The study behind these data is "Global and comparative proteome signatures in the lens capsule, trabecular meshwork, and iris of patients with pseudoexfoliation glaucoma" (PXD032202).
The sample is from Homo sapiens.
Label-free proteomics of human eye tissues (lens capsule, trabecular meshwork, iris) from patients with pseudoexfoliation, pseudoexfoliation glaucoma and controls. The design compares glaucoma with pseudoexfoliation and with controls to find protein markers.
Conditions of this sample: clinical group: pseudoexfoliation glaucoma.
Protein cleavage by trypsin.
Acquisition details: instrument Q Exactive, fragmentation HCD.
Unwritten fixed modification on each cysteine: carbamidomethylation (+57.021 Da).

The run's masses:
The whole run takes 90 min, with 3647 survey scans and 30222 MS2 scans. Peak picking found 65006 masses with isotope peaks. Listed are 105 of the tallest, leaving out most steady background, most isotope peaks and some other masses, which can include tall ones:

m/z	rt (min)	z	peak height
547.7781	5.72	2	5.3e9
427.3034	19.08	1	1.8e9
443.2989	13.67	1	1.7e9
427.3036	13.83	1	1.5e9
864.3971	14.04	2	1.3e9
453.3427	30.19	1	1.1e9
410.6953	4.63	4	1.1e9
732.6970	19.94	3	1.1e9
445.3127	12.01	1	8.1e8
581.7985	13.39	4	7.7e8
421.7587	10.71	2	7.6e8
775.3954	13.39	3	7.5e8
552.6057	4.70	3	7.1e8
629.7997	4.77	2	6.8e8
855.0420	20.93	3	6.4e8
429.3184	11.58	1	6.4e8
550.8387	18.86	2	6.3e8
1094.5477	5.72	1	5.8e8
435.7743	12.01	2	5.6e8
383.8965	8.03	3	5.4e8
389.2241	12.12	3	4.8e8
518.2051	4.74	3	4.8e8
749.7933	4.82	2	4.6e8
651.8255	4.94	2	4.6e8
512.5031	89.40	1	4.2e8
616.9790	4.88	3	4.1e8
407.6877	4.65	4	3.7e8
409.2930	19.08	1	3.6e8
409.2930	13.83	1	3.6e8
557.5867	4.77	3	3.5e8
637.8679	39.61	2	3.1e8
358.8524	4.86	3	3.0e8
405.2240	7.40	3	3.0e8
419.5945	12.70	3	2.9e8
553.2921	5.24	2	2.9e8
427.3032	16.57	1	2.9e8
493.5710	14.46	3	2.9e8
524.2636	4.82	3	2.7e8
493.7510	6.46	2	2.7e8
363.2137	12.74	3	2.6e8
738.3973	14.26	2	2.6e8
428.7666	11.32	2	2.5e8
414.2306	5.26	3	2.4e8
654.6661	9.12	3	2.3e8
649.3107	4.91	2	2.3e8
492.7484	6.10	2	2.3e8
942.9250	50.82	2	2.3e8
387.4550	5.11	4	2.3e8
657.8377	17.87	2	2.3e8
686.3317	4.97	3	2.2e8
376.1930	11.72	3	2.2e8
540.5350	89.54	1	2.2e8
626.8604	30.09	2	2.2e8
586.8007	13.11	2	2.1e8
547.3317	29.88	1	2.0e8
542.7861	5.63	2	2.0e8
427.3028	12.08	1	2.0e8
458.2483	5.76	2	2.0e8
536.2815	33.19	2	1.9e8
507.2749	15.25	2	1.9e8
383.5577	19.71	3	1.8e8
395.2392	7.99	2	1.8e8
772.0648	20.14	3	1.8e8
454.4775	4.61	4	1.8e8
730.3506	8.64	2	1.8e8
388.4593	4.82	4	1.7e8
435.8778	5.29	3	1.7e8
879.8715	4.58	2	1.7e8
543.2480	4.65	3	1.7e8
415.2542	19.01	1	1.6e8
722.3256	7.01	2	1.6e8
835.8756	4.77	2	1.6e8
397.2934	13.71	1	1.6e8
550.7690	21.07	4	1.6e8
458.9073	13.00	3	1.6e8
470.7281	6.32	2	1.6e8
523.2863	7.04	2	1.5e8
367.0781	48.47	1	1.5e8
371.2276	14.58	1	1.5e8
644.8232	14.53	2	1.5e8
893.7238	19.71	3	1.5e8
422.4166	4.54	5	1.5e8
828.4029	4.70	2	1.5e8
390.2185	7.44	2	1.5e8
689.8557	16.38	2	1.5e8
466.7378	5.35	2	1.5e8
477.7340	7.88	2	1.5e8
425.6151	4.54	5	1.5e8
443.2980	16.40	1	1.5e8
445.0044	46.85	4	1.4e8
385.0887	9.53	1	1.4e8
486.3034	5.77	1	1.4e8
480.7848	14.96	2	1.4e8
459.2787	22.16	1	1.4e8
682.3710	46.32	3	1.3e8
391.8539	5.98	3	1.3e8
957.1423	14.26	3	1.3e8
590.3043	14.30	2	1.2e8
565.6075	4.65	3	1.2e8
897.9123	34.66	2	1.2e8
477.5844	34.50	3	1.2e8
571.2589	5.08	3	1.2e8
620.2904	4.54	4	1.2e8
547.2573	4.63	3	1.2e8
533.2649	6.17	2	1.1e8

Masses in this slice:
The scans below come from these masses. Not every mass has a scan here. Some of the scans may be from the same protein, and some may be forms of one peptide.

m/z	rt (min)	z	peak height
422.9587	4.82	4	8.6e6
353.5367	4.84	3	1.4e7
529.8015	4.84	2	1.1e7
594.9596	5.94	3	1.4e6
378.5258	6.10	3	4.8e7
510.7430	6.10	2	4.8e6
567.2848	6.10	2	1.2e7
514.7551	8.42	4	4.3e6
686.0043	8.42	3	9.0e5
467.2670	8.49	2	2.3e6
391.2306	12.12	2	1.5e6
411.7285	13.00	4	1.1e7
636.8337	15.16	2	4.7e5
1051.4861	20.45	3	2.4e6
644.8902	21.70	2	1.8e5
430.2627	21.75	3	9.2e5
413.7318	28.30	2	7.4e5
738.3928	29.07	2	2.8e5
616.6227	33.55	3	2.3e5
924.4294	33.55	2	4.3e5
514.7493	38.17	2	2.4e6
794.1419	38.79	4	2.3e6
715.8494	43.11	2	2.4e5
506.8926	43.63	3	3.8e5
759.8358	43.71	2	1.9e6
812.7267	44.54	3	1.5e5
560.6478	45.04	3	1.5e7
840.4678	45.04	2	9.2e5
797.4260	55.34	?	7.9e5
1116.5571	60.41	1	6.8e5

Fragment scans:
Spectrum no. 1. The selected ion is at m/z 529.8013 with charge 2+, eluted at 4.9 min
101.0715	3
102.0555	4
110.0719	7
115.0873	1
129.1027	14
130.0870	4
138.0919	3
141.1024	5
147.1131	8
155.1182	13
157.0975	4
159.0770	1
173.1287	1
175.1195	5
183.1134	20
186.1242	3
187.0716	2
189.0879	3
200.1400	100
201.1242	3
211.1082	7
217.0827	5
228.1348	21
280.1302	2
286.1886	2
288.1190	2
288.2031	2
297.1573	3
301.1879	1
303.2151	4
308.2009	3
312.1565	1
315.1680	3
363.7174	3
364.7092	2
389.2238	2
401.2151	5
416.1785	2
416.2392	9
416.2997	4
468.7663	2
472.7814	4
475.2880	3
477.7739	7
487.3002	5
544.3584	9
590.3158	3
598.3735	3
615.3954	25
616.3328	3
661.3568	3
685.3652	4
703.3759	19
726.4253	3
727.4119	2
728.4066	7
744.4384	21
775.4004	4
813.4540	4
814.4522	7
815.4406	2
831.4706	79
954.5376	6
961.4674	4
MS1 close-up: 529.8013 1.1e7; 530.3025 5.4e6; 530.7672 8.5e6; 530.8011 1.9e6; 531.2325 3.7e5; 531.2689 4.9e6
Fragment annotation: 147.1131 = y1 +K | 303.2151 = y2 +R | 416.2997 = y3 +L | 544.3584 = y4 +Q | 615.3954 = y5 +A | 308.2009 = y5^2 | 744.4384 = y6 +E | 831.4706 = y7 +S | 416.2392 = y7^2 | 472.7814 = y8^2 +L | 228.1348 = b2 +NL | 315.1680 = b3 +S | 129.1027 = y1-H2O | 130.0870 = y1-NH3 | 286.1886 = y2-NH3 | 598.3735 = y5-NH3 | 726.4253 = y6-H2O | 727.4119 = y6-NH3 | 363.7174 = y6-H2O^2 | 813.4540 = y7-H2O | 814.4522 = y7-NH3 | 211.1082 = b2-NH3 | 297.1573 = b3-H2O | 200.1400 = a2 | 173.1287 = LS-CO internal | 183.1134 = LS-H2O internal | 189.0879 = SE-CO internal | 201.1242 = LS internal | 217.0827 = SE internal | 288.1190 = SEA internal | 416.1785 = SEAQ internal | 101.0715 = Imm-Q | 102.0555 = Imm-E
Proposed peptides: {"NLSEAQLRK": "confident"}

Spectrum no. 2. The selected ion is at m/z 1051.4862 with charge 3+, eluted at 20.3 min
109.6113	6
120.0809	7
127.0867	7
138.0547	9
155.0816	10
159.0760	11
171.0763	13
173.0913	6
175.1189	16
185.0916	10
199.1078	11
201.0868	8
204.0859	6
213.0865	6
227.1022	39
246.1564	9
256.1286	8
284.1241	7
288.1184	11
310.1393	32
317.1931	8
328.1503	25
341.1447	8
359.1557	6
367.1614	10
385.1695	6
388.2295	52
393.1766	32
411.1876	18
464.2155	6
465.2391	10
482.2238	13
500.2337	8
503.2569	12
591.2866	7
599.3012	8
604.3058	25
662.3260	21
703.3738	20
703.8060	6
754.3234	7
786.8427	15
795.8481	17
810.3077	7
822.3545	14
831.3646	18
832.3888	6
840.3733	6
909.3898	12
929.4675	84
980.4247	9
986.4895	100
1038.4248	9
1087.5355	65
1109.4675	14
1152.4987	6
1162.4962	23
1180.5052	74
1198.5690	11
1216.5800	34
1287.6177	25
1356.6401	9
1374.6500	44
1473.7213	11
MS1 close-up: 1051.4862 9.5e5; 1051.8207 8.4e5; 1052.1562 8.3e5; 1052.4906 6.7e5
Fragment annotation: 175.1189 = y1 +R | 246.1564 = y2 +A | 317.1931 = y3 +A | 388.2295 = y4 +A | 503.2569 = y5 +D | 604.3058 = y6 +T | 703.3738 = y7 +V | 929.4675 = y9 +PE | 465.2391 = y9^2 | 986.4895 = y10 +G | 1087.5355 = y11 +T | 1216.5800 = y12 +E | 1287.6177 = y13 +A | 1374.6500 = y14 +S | 1473.7213 = y15 +V | 201.0868 = b2 +EA | 288.1184 = b3 +S | 359.1557 = b4 +A | 909.3898 = b9 | 1038.4248 = b10 +E | 1109.4675 = b11 +A | 1180.5052 = b12 +A | 703.8060 = b14^2 +PE | 754.3234 = b15^2 +T | 840.3733 = b17^2 +TA | 1198.5690 = y12-H2O | 1356.6401 = y14-H2O | 341.1447 = b4-H2O | 1162.4962 = b12-H2O | 795.8481 = b16-H2O^2 | 831.3646 = b17-H2O^2 | 173.0913 = a2 | 127.0867 = PG-CO internal | 155.0816 = PG internal | 159.0760 = AS internal | 199.1078 = PE-CO internal | 227.1022 = PE internal | 256.1286 = TGP internal | 284.1241 = GPE internal | 310.1393 = PET-H2O internal | 328.1503 = PET internal | 385.1695 = ETGP internal | 500.2337 = PETTA internal | 591.2866 = PGHVEA internal | 599.3012 = PETTAV internal
Proposed peptides: {"EASACPGHVEAAPETTAVSAETGPEVTDAAAR": "confident"}

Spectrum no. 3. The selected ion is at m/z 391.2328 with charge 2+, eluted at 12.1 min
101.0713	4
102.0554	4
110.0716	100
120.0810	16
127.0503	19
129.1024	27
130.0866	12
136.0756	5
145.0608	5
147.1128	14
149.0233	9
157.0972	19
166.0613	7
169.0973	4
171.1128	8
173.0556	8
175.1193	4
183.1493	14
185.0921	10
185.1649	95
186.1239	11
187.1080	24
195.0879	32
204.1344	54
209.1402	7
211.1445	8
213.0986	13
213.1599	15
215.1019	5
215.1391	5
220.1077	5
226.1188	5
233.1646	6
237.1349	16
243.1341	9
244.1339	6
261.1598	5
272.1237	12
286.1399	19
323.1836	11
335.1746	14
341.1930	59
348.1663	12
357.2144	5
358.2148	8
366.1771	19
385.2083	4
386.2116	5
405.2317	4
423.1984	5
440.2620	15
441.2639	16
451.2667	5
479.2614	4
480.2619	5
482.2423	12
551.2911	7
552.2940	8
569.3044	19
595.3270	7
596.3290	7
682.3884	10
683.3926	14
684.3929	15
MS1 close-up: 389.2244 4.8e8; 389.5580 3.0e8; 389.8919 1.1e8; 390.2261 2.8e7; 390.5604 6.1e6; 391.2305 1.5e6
Fragment annotation: 147.1128 = y1 +K | 204.1344 = y2 +G | 341.1930 = y3 +H | 440.2620 = y4 +V | 569.3044 = y5 +E | 682.3884 = y6 +I | 213.1599 = b2 +VI | 129.1024 = y1-H2O | 130.0866 = y1-NH3 | 186.1239 = y2-H2O | 187.1080 = y2-NH3 | 323.1836 = y3-H2O | 551.2911 = y5-H2O | 185.1649 = a2 | 195.0879 = HG internal | 209.1402 = VH-CO internal | 215.1391 = IE-CO internal | 237.1349 = VH internal | 243.1341 = IE internal | 348.1663 = EVH-H2O internal | 366.1771 = EVH internal | 423.1984 = EVHG internal | 479.2614 = IEVH internal | 102.0554 = Imm-E | 110.0716 = Imm-H
Proposed peptides: {"VIEVHGK": "confident"}

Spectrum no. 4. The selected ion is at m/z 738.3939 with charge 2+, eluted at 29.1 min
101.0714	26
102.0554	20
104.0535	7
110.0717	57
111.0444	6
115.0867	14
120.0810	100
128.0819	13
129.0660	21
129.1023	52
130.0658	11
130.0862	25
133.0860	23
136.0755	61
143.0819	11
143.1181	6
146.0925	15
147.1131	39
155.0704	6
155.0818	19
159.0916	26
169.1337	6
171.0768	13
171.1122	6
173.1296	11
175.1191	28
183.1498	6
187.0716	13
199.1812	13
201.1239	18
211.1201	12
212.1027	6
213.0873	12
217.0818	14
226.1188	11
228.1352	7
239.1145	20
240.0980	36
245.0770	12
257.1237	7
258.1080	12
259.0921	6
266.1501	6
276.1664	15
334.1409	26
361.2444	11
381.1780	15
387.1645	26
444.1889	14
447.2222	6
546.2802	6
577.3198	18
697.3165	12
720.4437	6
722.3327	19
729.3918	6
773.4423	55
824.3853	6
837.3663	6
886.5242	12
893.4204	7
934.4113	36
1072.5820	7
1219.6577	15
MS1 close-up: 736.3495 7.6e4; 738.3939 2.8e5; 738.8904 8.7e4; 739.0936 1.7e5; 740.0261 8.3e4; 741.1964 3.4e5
Fragment annotation: 147.1131 = y1 +K | 361.2444 = y3 +TL | 577.3198 = y5 +SE | 773.4423 = y7 +PV | 886.5242 = y8 +L | 1072.5820 = y10 +GE | 1219.6577 = y11 +F | 257.1237 = b2 +QQ | 129.1023 = y1-H2O | 130.0862 = y1-NH3 | 239.1145 = b2-H2O | 240.0980 = b2-NH3 | 387.1645 = b3-NH3 | 444.1889 = b4-NH3 | 101.0714 = a1 | 729.3918 = precursor-H2O^2 | 334.1409 = FGE internal | 447.2222 = FGEL internal | 102.0554 = Imm-E | 120.0810 = Imm-F
Proposed peptides: {"QQFGELPVSETLK": "confident"}

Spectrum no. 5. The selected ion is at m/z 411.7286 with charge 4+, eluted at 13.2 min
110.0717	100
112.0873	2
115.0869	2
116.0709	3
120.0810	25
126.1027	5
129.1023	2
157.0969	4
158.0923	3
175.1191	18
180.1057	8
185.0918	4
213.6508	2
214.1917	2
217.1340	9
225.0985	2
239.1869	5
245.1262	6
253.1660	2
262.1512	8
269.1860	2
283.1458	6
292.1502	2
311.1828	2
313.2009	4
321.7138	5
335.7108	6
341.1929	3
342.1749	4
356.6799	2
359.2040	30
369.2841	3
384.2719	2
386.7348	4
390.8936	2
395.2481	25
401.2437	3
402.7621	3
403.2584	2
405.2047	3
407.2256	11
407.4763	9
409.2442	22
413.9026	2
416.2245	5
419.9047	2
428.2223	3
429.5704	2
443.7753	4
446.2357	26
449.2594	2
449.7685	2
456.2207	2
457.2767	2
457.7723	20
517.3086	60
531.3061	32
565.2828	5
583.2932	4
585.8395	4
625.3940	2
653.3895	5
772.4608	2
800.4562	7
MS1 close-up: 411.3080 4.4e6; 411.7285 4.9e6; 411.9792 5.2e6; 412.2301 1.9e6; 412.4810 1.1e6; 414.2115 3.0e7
Fragment annotation: 175.1191 = y1 +R | 262.1512 = y2 +S | 359.2040 = y3 +P | 180.1057 = y3^2 | 446.2357 = y4 +S | 583.2932 = y5 +H | 292.1502 = y5^2 | 213.6508 = b3^2 +IRR | 335.7108 = b5^2 +PF | 409.2442 = b6^2 +F | 457.7723 = b7^2 +P | 531.3061 = b8^2 +F | 158.0923 = y1-NH3 | 245.1262 = y2-NH3 | 341.1929 = y3-H2O | 342.1749 = y3-NH3 | 428.2223 = y4-H2O | 565.2828 = y5-H2O | 283.1458 = y5-H2O^2 | 356.6799 = y6-H2O^2 | 405.2047 = y7-H2O^2 | 253.1660 = b2-NH3 | 653.3895 = b5-NH3 | 800.4562 = b6-NH3 | 449.2594 = b7-NH3^2 | 407.2256 = precursor-H2O^4 | 407.4763 = precursor-NH3^4 | 157.0969 = SP-CO internal | 185.0918 = SP internal | 225.0985 = HS internal | 110.0717 = Imm-H | 112.0873 = Imm-R-NH3 | 120.0810 = Imm-F
Proposed peptides: {"IRRPFFPFHSPSR": "confident"}

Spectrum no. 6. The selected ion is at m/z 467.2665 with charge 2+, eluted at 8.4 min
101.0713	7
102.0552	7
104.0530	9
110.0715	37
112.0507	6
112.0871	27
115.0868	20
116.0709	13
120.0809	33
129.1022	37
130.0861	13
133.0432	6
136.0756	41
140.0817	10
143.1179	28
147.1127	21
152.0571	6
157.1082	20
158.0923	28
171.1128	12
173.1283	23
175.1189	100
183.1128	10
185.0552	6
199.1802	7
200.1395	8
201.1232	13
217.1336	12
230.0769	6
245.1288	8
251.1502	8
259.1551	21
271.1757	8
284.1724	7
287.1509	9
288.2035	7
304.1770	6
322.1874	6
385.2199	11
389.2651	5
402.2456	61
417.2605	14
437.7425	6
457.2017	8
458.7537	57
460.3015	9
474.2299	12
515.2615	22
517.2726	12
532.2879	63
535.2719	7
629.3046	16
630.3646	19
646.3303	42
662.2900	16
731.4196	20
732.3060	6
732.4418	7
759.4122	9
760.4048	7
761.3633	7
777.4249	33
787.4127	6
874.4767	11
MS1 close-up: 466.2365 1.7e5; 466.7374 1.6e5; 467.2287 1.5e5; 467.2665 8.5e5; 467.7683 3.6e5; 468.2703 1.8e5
Fragment annotation: 175.1189 = y1 +R | 288.2035 = y2 +L | 402.2456 = y3 +N | 517.2726 = y4 +D | 777.4249 = y6 +FI | 304.1770 = b2 +RF | 417.2605 = b3 +I | 532.2879 = b4 +D | 646.3303 = b5 +N | 759.4122 = b6 +L | 157.1082 = y1-H2O | 158.0923 = y1-NH3 | 271.1757 = y2-NH3 | 385.2199 = y3-NH3 | 760.4048 = y6-NH3 | 287.1509 = b2-NH3 | 515.2615 = b4-NH3 | 629.3046 = b5-NH3 | 389.2651 = a3 | 731.4196 = a6 | 458.7537 = precursor-NH3^2 | 230.0769 = DN internal | 112.0871 = Imm-R-NH3 | 120.0809 = Imm-F
Proposed peptides: {"RFIDNLR": "confident"}

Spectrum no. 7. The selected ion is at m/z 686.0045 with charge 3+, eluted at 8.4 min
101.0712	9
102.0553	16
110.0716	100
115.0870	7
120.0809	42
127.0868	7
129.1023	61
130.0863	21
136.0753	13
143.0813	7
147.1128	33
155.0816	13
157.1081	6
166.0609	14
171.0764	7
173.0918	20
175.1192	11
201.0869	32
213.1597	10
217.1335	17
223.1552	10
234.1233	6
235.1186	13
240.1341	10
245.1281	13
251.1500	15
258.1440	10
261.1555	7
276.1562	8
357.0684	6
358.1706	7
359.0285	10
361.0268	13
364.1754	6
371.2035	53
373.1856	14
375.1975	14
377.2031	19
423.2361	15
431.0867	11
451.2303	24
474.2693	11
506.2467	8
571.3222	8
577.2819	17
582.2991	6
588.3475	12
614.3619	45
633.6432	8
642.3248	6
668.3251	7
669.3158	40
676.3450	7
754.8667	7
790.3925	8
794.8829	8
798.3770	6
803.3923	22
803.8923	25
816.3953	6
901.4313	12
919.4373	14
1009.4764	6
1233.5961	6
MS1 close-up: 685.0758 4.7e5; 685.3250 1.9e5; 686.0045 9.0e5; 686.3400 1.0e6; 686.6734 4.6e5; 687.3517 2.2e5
Fragment annotation: 147.1128 = y1 +K | 276.1562 = y2 +E | 377.2031 = y3 +T | 506.2467 = y4 +E | 577.2819 = y5 +A | 676.3450 = y6 +V | 790.3925 = y7 +N | 919.4373 = y8 +E | 1233.5961 = y11 +GEK | 754.8667 = y13^2 +FQ | 803.3923 = y14^2 +P | 201.0869 = b2 +AE | 451.2303 = b4 +IH | 1009.4764 = b9 | 129.1023 = y1-H2O | 130.0863 = y1-NH3 | 258.1440 = y2-H2O | 901.4313 = y8-H2O | 794.8829 = y14-NH3^2 | 173.0918 = a2 | 423.2361 = a4 | 217.1335 = PF-CO internal | 223.1552 = IH-CO internal | 235.1186 = HP internal | 245.1281 = PF internal | 251.1500 = IH internal | 373.1856 = PFQ internal | 101.0712 = Imm-Q | 102.0553 = Imm-E | 110.0716 = Imm-H | 120.0809 = Imm-F | 803.8923 = y14^2 M+1
Proposed peptides: {"AEIHPFQGEKENVAETEK": "confident"}

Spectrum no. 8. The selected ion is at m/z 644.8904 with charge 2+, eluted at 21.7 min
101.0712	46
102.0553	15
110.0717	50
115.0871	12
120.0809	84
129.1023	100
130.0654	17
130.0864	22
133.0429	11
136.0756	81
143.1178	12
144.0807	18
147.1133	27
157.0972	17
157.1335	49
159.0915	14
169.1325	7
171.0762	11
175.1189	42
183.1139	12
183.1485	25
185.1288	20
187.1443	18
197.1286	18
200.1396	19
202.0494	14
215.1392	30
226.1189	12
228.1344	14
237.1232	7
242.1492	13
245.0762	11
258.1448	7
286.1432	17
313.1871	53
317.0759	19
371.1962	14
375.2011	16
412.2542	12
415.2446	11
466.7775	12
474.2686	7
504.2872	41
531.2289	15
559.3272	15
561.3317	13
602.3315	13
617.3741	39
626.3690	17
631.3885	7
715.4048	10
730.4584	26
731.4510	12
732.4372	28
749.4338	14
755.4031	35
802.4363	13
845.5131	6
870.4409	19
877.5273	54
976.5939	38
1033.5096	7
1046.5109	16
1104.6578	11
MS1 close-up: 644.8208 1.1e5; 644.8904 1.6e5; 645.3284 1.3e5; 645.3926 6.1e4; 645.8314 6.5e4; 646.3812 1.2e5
Fragment annotation: 147.1133 = y1 +K | 504.2872 = y5 | 617.3741 = y6 +L | 730.4584 = y7 +L | 877.5273 = y8 +F | 976.5939 = y9 +V | 1104.6578 = y10 +Q | 185.1288 = b2 +AI | 313.1871 = b3 +Q | 412.2542 = b4 +V | 559.3272 = b5 +F | 129.1023 = y1-H2O | 130.0864 = y1-NH3 | 157.1335 = a2 | 228.1344 = LGG internal | 375.2011 = QVF internal | 101.0712 = Imm-Q | 120.0809 = Imm-F
Proposed peptides: {"AIQVFLLGGSRK": "confident"}

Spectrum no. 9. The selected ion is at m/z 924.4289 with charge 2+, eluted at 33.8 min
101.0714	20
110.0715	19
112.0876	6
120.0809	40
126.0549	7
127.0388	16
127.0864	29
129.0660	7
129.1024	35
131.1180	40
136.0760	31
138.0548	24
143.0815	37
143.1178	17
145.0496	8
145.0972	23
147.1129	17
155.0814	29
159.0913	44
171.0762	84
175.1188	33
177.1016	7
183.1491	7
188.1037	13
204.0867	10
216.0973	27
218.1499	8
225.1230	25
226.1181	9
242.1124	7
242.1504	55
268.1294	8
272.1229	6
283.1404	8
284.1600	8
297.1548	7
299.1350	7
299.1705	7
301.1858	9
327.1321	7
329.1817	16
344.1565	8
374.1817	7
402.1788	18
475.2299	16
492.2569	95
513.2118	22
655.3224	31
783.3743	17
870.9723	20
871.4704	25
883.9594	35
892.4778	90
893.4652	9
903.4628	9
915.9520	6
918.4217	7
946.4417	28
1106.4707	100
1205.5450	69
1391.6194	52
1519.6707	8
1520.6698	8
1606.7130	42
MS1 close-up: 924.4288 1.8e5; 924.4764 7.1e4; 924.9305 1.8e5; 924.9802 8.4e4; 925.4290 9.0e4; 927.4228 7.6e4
Fragment annotation: 175.1188 = y1 +R | 492.2569 = y4 +PGY | 655.3224 = y5 +Y | 783.3743 = y6 +Q | 946.4417 = y7 +Y | 1106.4707 = y8 +C | 1205.5450 = y9 +V | 1391.6194 = y10 +W | 1519.6707 = y12 +GA | 1606.7130 = y13 +S | 242.1504 = b2 +IQ | 329.1817 = b3 +S | 475.2299 = y4-NH3 | 225.1230 = b2-NH3 | 301.1858 = a3 | 127.0864 = PG-CO internal | 129.0660 = GA internal | 155.0814 = PG internal | 188.1037 = QS-CO internal | 216.0973 = QS internal | 344.1565 = QSGA internal | 402.1788 = SGAW internal | 101.0714 = Imm-Q | 112.0876 = Imm-R-NH3 | 136.0760 = Imm-Y | 159.0913 = Imm-W | 1520.6698 = y12 M+1
Proposed peptides: {"IQSGAWVCYQYPGYR": "confident"}

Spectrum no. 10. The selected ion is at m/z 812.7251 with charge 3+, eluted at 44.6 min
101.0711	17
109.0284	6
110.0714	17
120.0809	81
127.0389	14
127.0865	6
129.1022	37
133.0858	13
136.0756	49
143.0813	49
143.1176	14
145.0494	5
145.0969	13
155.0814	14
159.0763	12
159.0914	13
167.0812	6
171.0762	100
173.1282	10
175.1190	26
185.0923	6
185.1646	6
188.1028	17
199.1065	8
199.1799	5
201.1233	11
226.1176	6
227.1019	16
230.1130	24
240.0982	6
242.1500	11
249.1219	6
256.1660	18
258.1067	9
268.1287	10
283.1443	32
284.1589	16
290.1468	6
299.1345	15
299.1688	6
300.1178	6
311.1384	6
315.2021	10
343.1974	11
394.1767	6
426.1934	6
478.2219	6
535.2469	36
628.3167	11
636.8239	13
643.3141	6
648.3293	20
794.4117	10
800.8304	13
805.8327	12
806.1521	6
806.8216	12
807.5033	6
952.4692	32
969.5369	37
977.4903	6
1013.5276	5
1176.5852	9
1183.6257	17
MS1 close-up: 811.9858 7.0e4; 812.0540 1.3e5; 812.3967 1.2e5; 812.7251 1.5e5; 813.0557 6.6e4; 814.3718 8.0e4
Fragment annotation: 175.1190 = y1 +R | 290.1468 = y2 +D | 478.2219 = y4 +TS | 535.2469 = y5 +G | 268.1287 = y5^2 | 648.3293 = y6 +L | 977.4903 = y9 +SEL | 636.8239 = y12^2 +PPT | 311.1384 = b2 +FY | 628.3167 = y12-NH3^2 | 394.1767 = b3-H2O | 283.1443 = a2 | 120.0809 = Imm-F | 136.0756 = Imm-Y
Proposed peptides: {"FYTFLKN[Deamidated]SCPPTSELLGTSDR via the M+2 peak": "likely"}

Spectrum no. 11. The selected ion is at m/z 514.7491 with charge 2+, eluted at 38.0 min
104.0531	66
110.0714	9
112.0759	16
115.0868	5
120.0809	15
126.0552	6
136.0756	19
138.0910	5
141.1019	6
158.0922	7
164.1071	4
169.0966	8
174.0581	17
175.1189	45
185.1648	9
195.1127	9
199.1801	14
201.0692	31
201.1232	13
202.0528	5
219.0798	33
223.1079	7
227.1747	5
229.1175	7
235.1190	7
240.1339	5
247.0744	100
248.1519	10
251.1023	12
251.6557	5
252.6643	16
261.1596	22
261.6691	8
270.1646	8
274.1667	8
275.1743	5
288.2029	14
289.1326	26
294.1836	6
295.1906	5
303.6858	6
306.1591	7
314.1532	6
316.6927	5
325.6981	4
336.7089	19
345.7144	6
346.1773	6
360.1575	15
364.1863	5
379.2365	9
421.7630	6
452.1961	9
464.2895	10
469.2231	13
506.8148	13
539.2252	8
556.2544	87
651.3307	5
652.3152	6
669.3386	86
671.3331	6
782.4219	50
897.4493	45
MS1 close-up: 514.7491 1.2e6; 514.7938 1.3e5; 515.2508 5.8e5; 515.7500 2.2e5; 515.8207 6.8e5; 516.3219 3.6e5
Fragment annotation: 175.1189 = y1 +R | 306.1591 = y2 +M | 469.2231 = y3 +Y | 556.2544 = y4 +S | 669.3386 = y5 +L | 782.4219 = y6 +I | 897.4493 = y7 +D | 247.0744 = b2 +MD | 360.1575 = b3 +I | 158.0922 = y1-NH3 | 289.1326 = y2-NH3 | 452.1961 = y3-NH3 | 539.2252 = y4-NH3 | 651.3307 = y5-H2O | 652.3152 = y5-NH3 | 219.0798 = a2 | 199.1801 = IL-CO internal | 201.1232 = LS internal | 223.1079 = SY-CO internal | 227.1747 = IL internal | 229.1175 = DI internal | 251.1023 = SY internal | 346.1773 = LSY-H2O internal | 364.1863 = LSY internal | 104.0531 = Imm-M | 136.0756 = Imm-Y
Proposed peptides: {"MDILSYMR": "confident"}

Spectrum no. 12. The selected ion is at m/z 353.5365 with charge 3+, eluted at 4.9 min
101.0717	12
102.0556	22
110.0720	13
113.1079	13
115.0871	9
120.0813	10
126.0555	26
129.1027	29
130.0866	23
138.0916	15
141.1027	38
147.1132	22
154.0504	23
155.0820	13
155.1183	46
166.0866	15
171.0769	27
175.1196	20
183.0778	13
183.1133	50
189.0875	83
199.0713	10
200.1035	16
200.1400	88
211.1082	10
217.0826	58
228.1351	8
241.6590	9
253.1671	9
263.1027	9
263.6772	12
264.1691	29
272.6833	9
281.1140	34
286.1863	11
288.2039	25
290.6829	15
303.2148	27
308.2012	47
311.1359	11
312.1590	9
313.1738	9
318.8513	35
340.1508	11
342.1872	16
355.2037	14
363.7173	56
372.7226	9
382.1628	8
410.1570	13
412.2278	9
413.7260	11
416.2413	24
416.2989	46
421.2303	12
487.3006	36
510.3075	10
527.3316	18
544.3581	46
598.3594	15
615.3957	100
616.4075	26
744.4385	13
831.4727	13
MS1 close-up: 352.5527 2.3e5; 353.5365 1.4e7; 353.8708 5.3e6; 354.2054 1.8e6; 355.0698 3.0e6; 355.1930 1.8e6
The same neutral mass as scan 1, at another charge and at about the same time. The peaks in common include that scan's y2, y3, y4, y5, y5^2, y6, y7 and y7^2.
Fragment annotation: 147.1132 = y1 +K | 303.2148 = y2 +R | 416.2989 = y3 +L | 544.3581 = y4 +Q | 272.6833 = y4^2 | 615.3957 = y5 +A | 308.2012 = y5^2 | 744.4385 = y6 +E | 372.7226 = y6^2 | 831.4727 = y7 +S | 416.2413 = y7^2 | 228.1351 = b2 +NL | 129.1027 = y1-H2O | 130.0866 = y1-NH3 | 286.1863 = y2-NH3 | 527.3316 = y4-NH3 | 264.1691 = y4-NH3^2 | 363.7173 = y6-H2O^2 | 211.1082 = b2-NH3 | 200.1400 = a2 | 189.0875 = SE-CO internal | 199.0713 = SE-H2O internal | 200.1035 = AQ internal | 217.0826 = SE internal | 101.0717 = Imm-Q | 102.0556 = Imm-E
Proposed peptides: {"NLSEAQLRK": "confident"}

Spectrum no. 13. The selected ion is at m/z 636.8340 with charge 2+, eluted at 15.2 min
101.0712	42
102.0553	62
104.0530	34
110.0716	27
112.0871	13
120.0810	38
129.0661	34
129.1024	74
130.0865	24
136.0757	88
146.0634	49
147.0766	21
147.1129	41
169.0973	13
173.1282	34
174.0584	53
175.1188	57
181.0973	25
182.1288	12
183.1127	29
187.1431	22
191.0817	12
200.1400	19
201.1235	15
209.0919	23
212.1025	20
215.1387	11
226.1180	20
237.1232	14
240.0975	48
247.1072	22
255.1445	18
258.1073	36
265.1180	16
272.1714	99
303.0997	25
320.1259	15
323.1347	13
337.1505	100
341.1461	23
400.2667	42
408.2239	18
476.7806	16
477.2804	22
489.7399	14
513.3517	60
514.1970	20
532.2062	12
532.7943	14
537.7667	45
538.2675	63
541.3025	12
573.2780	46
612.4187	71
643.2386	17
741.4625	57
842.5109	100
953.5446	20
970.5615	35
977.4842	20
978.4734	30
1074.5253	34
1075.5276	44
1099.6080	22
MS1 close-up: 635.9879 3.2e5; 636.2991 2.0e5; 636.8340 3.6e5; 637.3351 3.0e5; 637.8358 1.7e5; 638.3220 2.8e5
Fragment annotation: 175.1188 = y1 +R | 272.1714 = y2 +P | 400.2667 = y3 +K | 513.3517 = y4 +L | 612.4187 = y5 +V | 741.4625 = y6 +E | 842.5109 = y7 +T | 970.5615 = y8 +Q | 1099.6080 = y9 +E | 174.0584 = b1 +[Acetyl]-M | 303.0997 = b2 +E | 532.2062 = b4 +QT | 255.1445 = y2-NH3 | 953.5446 = y8-NH3 | 476.7806 = y8-H2O^2 | 541.3025 = y9-H2O^2 | 514.1970 = b4-H2O | 643.2386 = b5-H2O | 146.0634 = a1 | 101.0712 = Imm-Q | 102.0553 = Imm-E | 104.0530 = Imm-M | 112.0871 = Imm-R-NH3
Proposed peptides: {"[Acetyl]-MEQTEVLKPR": "confident"}

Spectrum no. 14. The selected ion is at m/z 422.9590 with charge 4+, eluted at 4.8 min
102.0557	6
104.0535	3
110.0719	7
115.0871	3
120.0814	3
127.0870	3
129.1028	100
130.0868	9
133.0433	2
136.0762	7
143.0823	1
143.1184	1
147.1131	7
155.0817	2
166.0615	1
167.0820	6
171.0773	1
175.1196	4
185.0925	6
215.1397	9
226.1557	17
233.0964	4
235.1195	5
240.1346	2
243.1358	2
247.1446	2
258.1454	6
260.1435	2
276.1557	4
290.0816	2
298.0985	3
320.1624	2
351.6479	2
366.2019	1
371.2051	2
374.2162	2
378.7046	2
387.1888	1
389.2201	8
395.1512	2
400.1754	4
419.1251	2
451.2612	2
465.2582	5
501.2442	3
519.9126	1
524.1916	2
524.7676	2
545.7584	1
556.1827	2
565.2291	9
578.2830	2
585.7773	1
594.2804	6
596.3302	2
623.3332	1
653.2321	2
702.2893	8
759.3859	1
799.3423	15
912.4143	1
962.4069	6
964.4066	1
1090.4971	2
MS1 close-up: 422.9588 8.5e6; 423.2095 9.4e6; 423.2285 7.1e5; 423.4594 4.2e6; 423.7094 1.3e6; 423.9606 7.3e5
Fragment annotation: 147.1131 = y1 +K | 276.1557 = y2 +E | 565.2291 = y4 +CE | 702.2893 = y5 +H | 351.6479 = y5^2 | 799.3423 = y6 +P | 400.1754 = y6^2 | 962.4069 = y7 +Y | 1090.4971 = y8 +K | 545.7584 = y8^2 | 594.2804 = y9^2 +P | 243.1358 = b2 +LE | 129.1028 = y1-H2O | 130.0868 = y1-NH3 | 258.1454 = y2-H2O | 387.1888 = y3-H2O | 215.1397 = a2 | 389.2201 = PKY internal | 395.1512 = PHC internal | 419.1251 = CEE internal | 524.1916 = PHCE internal | 556.1827 = HCEE internal | 623.3332 = PKYPH internal | 653.2321 = PHCEE internal | 102.0557 = Imm-E | 104.0535 = Imm-M | 110.0719 = Imm-H | 133.0433 = Imm-C(cam) | 136.0762 = Imm-Y
Proposed peptides: {"LEMKPKYPHCEEK": "confident"}

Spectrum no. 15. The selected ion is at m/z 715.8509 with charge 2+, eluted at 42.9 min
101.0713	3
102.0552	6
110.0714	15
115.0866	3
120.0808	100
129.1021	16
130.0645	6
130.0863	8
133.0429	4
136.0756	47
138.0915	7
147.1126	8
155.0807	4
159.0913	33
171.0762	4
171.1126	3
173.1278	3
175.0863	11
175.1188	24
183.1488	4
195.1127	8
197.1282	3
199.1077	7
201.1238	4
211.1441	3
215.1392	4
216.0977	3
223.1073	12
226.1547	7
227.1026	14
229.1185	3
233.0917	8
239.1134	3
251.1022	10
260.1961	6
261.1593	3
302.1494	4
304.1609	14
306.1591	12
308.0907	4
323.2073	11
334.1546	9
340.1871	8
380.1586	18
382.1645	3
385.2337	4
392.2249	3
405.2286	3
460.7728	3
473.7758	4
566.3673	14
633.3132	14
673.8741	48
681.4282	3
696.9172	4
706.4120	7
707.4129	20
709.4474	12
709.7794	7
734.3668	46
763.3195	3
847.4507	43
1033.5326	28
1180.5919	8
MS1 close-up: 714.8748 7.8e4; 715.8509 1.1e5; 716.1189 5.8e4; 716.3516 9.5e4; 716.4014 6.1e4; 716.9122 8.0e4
Fragment annotation: 175.1188 = y1 +R | 304.1609 = y2 +E | 633.3132 = y5 +TVE | 734.3668 = y6 +T | 847.4507 = y7 +L | 1033.5326 = y8 +W | 1180.5919 = y9 +F | 251.1022 = b2 +YS | 233.0917 = b2-H2O | 380.1586 = b3-H2O | 223.1073 = a2 | 173.1278 = TV-CO internal | 197.1282 = LT-H2O internal | 201.1238 = TV internal | 215.1392 = LT internal | 229.1185 = VE internal | 306.1591 = FW-CO internal | 334.1546 = FW internal | 102.0552 = Imm-E | 120.0808 = Imm-F | 136.0756 = Imm-Y | 159.0913 = Imm-W
Proposed peptides: {"YSFWLTTVEER": "confident"}

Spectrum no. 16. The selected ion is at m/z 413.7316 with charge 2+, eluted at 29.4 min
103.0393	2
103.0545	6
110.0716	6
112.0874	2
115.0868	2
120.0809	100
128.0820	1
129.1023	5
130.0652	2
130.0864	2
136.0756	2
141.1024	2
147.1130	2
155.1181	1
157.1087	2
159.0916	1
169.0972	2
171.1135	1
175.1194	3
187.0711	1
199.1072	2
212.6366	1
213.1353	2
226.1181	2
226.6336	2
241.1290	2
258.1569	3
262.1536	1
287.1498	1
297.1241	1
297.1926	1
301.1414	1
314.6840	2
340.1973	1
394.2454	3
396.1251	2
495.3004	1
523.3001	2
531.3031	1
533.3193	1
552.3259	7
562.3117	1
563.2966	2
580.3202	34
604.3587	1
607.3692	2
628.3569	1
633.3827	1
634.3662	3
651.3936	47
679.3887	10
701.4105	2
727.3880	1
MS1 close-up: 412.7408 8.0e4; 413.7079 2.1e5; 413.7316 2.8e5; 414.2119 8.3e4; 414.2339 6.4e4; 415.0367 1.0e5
Fragment annotation: 175.1194 = y1 +R | 523.3001 = y4 +KYG | 262.1536 = y4^2 | 580.3202 = y5 +G | 727.3880 = y6 +F | 157.1087 = y1-H2O | 563.2966 = y5-NH3 | 112.0874 = Imm-R-NH3 | 120.0809 = Imm-F | 136.0756 = Imm-Y
Proposed peptides: {"VFGKYGR": "probable"}

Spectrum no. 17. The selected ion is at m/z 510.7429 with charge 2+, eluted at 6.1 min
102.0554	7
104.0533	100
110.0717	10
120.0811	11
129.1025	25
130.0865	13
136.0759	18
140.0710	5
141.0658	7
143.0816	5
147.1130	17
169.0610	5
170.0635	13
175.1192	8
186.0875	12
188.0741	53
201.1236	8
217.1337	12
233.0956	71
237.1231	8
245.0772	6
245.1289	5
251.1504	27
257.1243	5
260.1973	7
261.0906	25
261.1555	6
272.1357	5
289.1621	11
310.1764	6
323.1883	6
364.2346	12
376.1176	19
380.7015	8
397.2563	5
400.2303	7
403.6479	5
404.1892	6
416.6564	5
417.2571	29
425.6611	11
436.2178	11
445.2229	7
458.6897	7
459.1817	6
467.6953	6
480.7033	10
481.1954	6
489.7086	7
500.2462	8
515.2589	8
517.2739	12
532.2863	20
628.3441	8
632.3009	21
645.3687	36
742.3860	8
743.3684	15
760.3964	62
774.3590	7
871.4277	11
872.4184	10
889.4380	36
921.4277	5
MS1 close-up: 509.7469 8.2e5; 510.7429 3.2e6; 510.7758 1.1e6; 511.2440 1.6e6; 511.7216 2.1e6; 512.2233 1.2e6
Fragment annotation: 147.1130 = y1 +K | 261.1555 = y2 +N | 417.2571 = y3 +R | 532.2863 = y4 +D | 645.3687 = y5 +L | 323.1883 = y5^2 | 760.3964 = y6 +D | 380.7015 = y6^2 | 889.4380 = y7 +E | 445.2229 = y7^2 | 261.0906 = b2 +ME | 376.1176 = b3 +D | 129.1025 = y1-H2O | 130.0865 = y1-NH3 | 400.2303 = y3-NH3 | 515.2589 = y4-NH3 | 628.3441 = y5-NH3 | 742.3860 = y6-H2O | 743.3684 = y6-NH3 | 871.4277 = y7-H2O | 872.4184 = y7-NH3 | 436.2178 = y7-H2O^2 | 233.0956 = a2 | 245.0772 = ED internal | 272.1357 = DR internal | 500.2462 = DLDR internal | 102.0554 = Imm-E | 104.0533 = Imm-M
Proposed peptides: {"MEDLDRNK": "confident"}

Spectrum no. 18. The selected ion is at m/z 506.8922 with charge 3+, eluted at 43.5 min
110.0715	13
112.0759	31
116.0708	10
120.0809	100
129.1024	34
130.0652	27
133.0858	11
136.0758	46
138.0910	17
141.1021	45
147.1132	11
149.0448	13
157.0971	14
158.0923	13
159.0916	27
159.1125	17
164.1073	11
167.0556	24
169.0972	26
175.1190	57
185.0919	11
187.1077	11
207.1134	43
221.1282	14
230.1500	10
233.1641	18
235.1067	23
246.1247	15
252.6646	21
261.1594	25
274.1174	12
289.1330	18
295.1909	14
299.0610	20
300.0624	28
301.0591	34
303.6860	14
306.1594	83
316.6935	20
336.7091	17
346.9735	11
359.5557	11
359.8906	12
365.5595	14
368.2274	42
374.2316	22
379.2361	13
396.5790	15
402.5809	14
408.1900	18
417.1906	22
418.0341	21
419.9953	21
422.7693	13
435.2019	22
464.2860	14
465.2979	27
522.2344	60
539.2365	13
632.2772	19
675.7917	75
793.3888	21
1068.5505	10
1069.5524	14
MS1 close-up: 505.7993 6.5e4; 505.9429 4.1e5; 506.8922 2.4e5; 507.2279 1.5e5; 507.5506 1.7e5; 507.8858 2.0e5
Fragment annotation: 175.1190 = y1 +R | 306.1594 = y2 +M | 435.2019 = y3 +E | 522.2344 = y4 +S | 793.3888 = y7 +TGL | 539.2365 = y9^2 +FD[Cation:Na] | 632.2772 = y10^2 +W | 675.7917 = y11^2 +S | 169.0972 = b2 +AP | 158.0923 = y1-NH3 | 289.1330 = y2-NH3 | 417.1906 = y3-H2O | 141.1021 = a2 | 120.0809 = Imm-F | 159.0916 = Imm-W
Proposed peptides: {"APSWFDTGLSEMR + a sodium ion in place of a proton (+21.982 Da) (site open)": "probable"}

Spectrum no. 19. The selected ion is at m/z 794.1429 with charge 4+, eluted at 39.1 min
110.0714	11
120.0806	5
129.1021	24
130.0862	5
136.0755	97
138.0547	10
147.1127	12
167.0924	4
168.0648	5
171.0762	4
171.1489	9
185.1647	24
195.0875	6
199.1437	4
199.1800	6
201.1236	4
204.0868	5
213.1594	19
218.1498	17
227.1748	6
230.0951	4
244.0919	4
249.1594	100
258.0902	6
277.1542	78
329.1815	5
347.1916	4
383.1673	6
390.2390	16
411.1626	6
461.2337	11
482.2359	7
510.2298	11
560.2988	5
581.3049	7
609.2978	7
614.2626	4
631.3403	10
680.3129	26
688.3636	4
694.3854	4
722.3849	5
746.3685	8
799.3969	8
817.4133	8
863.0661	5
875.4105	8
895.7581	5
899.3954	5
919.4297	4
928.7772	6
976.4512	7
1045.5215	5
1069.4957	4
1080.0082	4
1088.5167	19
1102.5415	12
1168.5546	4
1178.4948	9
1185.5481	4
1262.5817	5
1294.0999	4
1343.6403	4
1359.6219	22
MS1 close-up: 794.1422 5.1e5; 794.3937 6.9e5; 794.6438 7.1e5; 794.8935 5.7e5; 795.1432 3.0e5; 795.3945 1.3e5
Fragment annotation: 147.1127 = y1 +K | 218.1498 = y2 +A | 347.1916 = y3 +E | 461.2337 = y4 +N | 560.2988 = y5 +V | 631.3403 = y6 +A | 746.3685 = y7 +D | 875.4105 = y8 +E | 1045.5215 = y10 +GL | 1102.5415 = y11 +G | 1262.5817 = y12 +C | 1359.6219 = y13 +P | 680.3129 = y13^2 | 1088.5167 = y20^2 | 1185.5481 = y22^2 +GH | 895.7581 = y25^3 +VTD | 928.7772 = y26^3 +V | 277.1542 = b2 +YL | 390.2390 = b3 +I | 129.1021 = y1-H2O | 130.0862 = y1-NH3 | 201.1236 = y2-NH3 | 329.1815 = y3-H2O | 1080.0082 = y20-NH3^2 | 249.1594 = a2 | 167.0924 = GH-CO internal | 171.1489 = VV-CO internal | 185.1647 = IV-CO internal | 195.0875 = GH internal | 199.1437 = VV internal | 199.1800 = LI-CO internal | 213.1594 = IV internal | 227.1748 = LI internal | 230.0951 = PC-CO internal | 244.0919 = NE internal | 258.0902 = PC internal | 411.1626 = TDGH internal | 614.2626 = PCGGLE internal | 688.3636 = PLEGYK internal | 110.0714 = Imm-H | 136.0755 = Imm-Y
Proposed peptides: {"YLIVVTDGHPLEGYKEPCGGLEDAVNEAK": "confident"}

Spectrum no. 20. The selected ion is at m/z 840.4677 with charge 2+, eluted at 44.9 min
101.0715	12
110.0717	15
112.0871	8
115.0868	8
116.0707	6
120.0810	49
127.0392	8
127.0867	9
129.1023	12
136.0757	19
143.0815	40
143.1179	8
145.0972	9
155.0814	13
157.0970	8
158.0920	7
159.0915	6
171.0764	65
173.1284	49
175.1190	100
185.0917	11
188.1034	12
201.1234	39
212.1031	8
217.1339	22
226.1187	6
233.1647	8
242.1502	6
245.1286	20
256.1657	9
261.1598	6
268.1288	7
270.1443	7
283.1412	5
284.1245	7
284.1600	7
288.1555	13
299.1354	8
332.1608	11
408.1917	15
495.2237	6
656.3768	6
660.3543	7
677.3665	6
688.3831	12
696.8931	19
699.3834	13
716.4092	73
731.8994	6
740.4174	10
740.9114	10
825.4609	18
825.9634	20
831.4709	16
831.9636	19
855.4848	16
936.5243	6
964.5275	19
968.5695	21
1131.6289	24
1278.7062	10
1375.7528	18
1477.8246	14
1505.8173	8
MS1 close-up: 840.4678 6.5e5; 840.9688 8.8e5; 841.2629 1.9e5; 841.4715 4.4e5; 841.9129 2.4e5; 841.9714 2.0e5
Fragment annotation: 175.1190 = y1 +R | 716.4092 = y6 | 696.8931 = y11^2 | 201.1234 = b2 +SL | 288.1555 = b3 +S | 964.5275 = b8 | 1505.8173 = b13 | 158.0920 = y1-NH3 | 699.3834 = y6-NH3 | 855.4848 = y7-NH3 | 968.5695 = y8-NH3 | 1131.6289 = y9-NH3 | 1278.7062 = y10-NH3 | 1375.7528 = y11-NH3 | 688.3831 = y11-NH3^2 | 731.8994 = y12-NH3^2 | 270.1443 = b3-H2O | 173.1284 = a2 | 936.5243 = a8 | 1477.8246 = a13 | 157.0970 = SP-CO internal | 185.0917 = SP internal | 217.1339 = PF-CO internal | 233.1647 = FL-CO internal | 245.1286 = PF internal | 261.1598 = FL internal | 332.1608 = SPF internal | 408.1917 = PFY internal | 495.2237 = SPFY internal | 112.0871 = Imm-R-NH3 | 120.0810 = Imm-F | 136.0757 = Imm-Y
Proposed peptides: {"SLSPFYLRPPSFLR": "probable"}

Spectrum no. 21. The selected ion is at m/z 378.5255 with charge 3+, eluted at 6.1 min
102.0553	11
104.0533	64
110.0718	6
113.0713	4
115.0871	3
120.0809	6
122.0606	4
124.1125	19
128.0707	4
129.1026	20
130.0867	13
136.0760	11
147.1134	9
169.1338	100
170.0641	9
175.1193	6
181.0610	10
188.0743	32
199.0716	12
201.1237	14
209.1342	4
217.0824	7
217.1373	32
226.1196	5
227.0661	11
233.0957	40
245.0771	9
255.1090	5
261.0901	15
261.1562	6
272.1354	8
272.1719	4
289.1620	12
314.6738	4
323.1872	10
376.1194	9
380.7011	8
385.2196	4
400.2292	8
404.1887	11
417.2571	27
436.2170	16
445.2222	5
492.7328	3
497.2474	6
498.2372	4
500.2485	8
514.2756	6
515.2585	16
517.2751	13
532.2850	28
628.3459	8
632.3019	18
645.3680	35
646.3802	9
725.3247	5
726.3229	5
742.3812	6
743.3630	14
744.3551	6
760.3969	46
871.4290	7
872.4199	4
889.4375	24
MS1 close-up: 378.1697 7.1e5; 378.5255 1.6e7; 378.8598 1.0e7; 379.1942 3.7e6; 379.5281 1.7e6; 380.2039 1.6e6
Compared with scan 17, this peptide measures about 113.08 Da heavier. The two peak together, so the shorter may have broken off the longer in the ion source. Recurring here: scan 17's y3, y4, y5, y5^2, y6, y6^2, y7 and y7^2.
Fragment annotation: 147.1134 = y1 +K | 261.1562 = y2 +N | 417.2571 = y3 +R | 209.1342 = y3^2 | 532.2850 = y4 +D | 645.3680 = y5 +L | 323.1872 = y5^2 | 760.3969 = y6 +D | 380.7011 = y6^2 | 889.4375 = y7 +E | 445.2222 = y7^2 | 129.1026 = y1-H2O | 130.0867 = y1-NH3 | 400.2292 = y3-NH3 | 514.2756 = y4-H2O | 515.2585 = y4-NH3 | 628.3459 = y5-NH3 | 314.6738 = y5-NH3^2 | 742.3812 = y6-H2O | 743.3630 = y6-NH3 | 871.4290 = y7-H2O | 872.4199 = y7-NH3 | 436.2170 = y7-H2O^2 | 217.1373 = a2 | 217.0824 = ED-CO internal | 227.0661 = ED-H2O internal | 233.0957 = ME-CO internal | 245.0771 = ED internal | 261.0901 = ME internal | 272.1354 = DR internal | 376.1194 = MED internal | 385.2196 = LDR internal | 500.2485 = DLDR internal | 102.0553 = Imm-E | 104.0533 = Imm-M
Proposed peptides: {"LMEDLDRNK": "confident"}

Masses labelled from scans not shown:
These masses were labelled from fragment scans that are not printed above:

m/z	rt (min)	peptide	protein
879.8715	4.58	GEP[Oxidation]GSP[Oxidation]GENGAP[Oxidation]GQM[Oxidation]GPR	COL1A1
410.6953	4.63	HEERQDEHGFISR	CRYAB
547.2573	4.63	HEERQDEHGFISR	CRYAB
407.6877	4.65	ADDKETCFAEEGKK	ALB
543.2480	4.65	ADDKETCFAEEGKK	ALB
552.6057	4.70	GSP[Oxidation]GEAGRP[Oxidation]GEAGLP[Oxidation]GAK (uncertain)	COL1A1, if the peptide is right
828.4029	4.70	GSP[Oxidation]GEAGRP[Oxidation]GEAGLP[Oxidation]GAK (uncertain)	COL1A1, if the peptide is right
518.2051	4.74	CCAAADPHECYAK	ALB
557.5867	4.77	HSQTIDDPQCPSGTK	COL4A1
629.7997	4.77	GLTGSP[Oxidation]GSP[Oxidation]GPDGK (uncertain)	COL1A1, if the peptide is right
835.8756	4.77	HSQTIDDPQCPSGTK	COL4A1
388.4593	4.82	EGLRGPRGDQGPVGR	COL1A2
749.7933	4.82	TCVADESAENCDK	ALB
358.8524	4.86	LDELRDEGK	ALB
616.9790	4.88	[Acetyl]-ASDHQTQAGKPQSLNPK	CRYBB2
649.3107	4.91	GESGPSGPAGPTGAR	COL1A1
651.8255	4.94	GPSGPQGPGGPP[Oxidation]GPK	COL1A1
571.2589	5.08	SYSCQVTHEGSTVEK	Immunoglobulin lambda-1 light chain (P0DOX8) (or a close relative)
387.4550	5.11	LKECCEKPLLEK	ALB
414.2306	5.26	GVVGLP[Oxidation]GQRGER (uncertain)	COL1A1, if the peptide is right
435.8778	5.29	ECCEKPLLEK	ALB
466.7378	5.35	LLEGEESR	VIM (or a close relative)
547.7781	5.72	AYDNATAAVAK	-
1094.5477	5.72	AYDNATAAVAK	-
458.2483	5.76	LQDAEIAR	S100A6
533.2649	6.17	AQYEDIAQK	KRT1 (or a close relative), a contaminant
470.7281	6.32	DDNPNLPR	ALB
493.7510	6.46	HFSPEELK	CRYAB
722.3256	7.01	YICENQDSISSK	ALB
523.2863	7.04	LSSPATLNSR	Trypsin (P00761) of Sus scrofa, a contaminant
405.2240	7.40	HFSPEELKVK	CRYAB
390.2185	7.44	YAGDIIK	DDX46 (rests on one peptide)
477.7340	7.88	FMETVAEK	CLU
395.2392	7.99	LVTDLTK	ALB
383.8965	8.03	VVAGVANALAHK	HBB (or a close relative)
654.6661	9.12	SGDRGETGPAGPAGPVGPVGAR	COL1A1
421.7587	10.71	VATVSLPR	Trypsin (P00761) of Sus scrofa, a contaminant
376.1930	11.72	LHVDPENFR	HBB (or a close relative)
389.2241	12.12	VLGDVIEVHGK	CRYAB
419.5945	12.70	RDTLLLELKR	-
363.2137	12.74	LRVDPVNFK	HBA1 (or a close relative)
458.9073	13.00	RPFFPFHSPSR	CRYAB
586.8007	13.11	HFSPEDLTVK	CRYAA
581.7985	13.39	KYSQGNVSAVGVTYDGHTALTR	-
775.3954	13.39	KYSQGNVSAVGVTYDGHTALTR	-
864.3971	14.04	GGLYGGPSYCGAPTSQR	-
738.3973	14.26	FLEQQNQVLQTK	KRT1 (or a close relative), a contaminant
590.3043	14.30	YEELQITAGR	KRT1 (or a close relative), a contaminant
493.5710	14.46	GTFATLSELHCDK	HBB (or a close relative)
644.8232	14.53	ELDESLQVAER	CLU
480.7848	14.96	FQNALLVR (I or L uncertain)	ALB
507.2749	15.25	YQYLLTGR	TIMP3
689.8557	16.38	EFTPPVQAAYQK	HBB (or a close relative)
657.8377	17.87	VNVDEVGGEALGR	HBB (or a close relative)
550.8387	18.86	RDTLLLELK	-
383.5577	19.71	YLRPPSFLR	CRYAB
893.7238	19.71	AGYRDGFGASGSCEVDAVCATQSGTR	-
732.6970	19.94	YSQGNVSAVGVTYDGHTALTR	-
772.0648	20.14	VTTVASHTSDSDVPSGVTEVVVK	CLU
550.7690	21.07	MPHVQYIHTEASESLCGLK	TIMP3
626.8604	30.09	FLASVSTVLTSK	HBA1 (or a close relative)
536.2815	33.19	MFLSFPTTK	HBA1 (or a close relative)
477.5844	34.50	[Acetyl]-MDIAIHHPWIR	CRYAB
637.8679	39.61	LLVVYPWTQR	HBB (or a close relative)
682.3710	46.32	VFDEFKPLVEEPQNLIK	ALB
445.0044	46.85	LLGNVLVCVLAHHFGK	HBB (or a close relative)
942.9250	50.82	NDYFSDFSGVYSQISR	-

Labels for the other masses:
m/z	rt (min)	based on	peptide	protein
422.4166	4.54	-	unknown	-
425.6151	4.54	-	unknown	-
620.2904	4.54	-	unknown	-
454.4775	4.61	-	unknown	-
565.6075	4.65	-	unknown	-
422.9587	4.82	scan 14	LEMKPKYPHCEEK	CXCL14
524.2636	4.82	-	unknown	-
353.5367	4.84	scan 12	NLSEAQLRK	CALML5, a contaminant
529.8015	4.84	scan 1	NLSEAQLRK	CALML5, a contaminant
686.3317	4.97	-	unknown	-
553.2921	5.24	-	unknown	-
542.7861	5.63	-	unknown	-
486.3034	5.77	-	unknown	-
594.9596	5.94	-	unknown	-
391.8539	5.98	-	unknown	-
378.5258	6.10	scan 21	LMEDLDRNK	S100A6
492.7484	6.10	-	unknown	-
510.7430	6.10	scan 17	MEDLDRNK	S100A6
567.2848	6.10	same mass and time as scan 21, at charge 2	LMEDLDRNK	S100A6
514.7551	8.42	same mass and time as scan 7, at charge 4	AEIHPFQGEKENVAETEK	MGARP
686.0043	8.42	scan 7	AEIHPFQGEKENVAETEK	MGARP
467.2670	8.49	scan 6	RFIDNLR	COL6A1
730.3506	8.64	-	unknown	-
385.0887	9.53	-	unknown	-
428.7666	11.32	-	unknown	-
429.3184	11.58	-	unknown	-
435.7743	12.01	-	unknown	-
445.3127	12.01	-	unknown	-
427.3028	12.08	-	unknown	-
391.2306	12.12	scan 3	VIEVHGK	CRYAB (or a close relative)
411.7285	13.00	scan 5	IRRPFFPFHSPSR	CRYAB
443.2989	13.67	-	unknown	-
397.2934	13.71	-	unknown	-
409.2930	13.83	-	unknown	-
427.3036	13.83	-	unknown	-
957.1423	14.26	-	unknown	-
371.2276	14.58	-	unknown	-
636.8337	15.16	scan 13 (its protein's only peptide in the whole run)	[Acetyl]-MEQTEVLKPR	CDO1 (rests on one peptide)
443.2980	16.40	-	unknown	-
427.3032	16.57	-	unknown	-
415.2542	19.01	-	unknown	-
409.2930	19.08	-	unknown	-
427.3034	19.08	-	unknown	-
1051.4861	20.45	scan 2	EASACPGHVEAAPETTAVSAETGPEVTDAAAR	MGARP
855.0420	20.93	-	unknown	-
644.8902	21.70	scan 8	AIQVFLLGGSRK	LAMA5
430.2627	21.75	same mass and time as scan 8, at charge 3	AIQVFLLGGSRK	LAMA5
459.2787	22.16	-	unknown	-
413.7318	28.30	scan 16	VFGKYGR	RBMX (or a close relative)
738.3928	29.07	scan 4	QQFGELPVSETLK	COL4A6
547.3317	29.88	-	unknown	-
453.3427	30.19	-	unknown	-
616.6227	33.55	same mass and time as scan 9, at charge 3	IQSGAWVCYQYPGYR	CRYBA1
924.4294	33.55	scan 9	IQSGAWVCYQYPGYR	CRYBA1
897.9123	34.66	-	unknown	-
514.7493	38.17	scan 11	MDILSYMR	GPX3
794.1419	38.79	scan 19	YLIVVTDGHPLEGYKEPCGGLEDAVNEAK	COL6A1
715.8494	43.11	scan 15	YSFWLTTVEER	COL4A6
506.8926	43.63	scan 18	APSWFDTGLSEMR with a sodium ion in place of a proton (+21.982 Da); the site is not settled	CRYAB
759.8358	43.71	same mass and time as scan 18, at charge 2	APSWFDTGLSEMR + a sodium ion in place of a proton (+21.982 Da) (site open)	CRYAB
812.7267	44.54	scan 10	FYTFLKN[Deamidated]SCPPTSELLGTSDR via the M+2 peak (uncertain)	GPX3, if the peptide is right
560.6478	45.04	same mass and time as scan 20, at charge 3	SLSPFYLRPPSFLR	CRYAB
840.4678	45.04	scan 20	SLSPFYLRPPSFLR	CRYAB
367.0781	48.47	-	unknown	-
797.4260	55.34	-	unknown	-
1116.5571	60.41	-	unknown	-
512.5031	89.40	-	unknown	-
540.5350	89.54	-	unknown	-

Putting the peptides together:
- Scans 2 and 7: 2 peptides of Protein MGARP (MGARP, Q8TDB4). These scans cover residues 87-104 and 135-166 of its 240 residues.
- Scans 3, 5, 18 and 20: 4 peptides of Alpha-crystallin B chain (CRYAB, P02511). These scans cover residues 10-22, 43-69 and 97-103 of its 175 residues. 1 of the peptides could also come from a close relative.
- Scans 4 and 15: 2 peptides of Collagen alpha-6(IV) chain (COL4A6, Q14031). These scans cover residues 1650-1673 of its 1691 residues.
- Scans 6 and 19: 2 peptides of Collagen alpha-1(VI) chain (COL6A1, P12109). These scans cover residues 68-74 and 152-180 of its 1028 residues.
- Scans 17 and 21: 2 peptides of Protein S100-A6 (S100A6, P06703). These scans cover residues 56-64 of its 90 residues.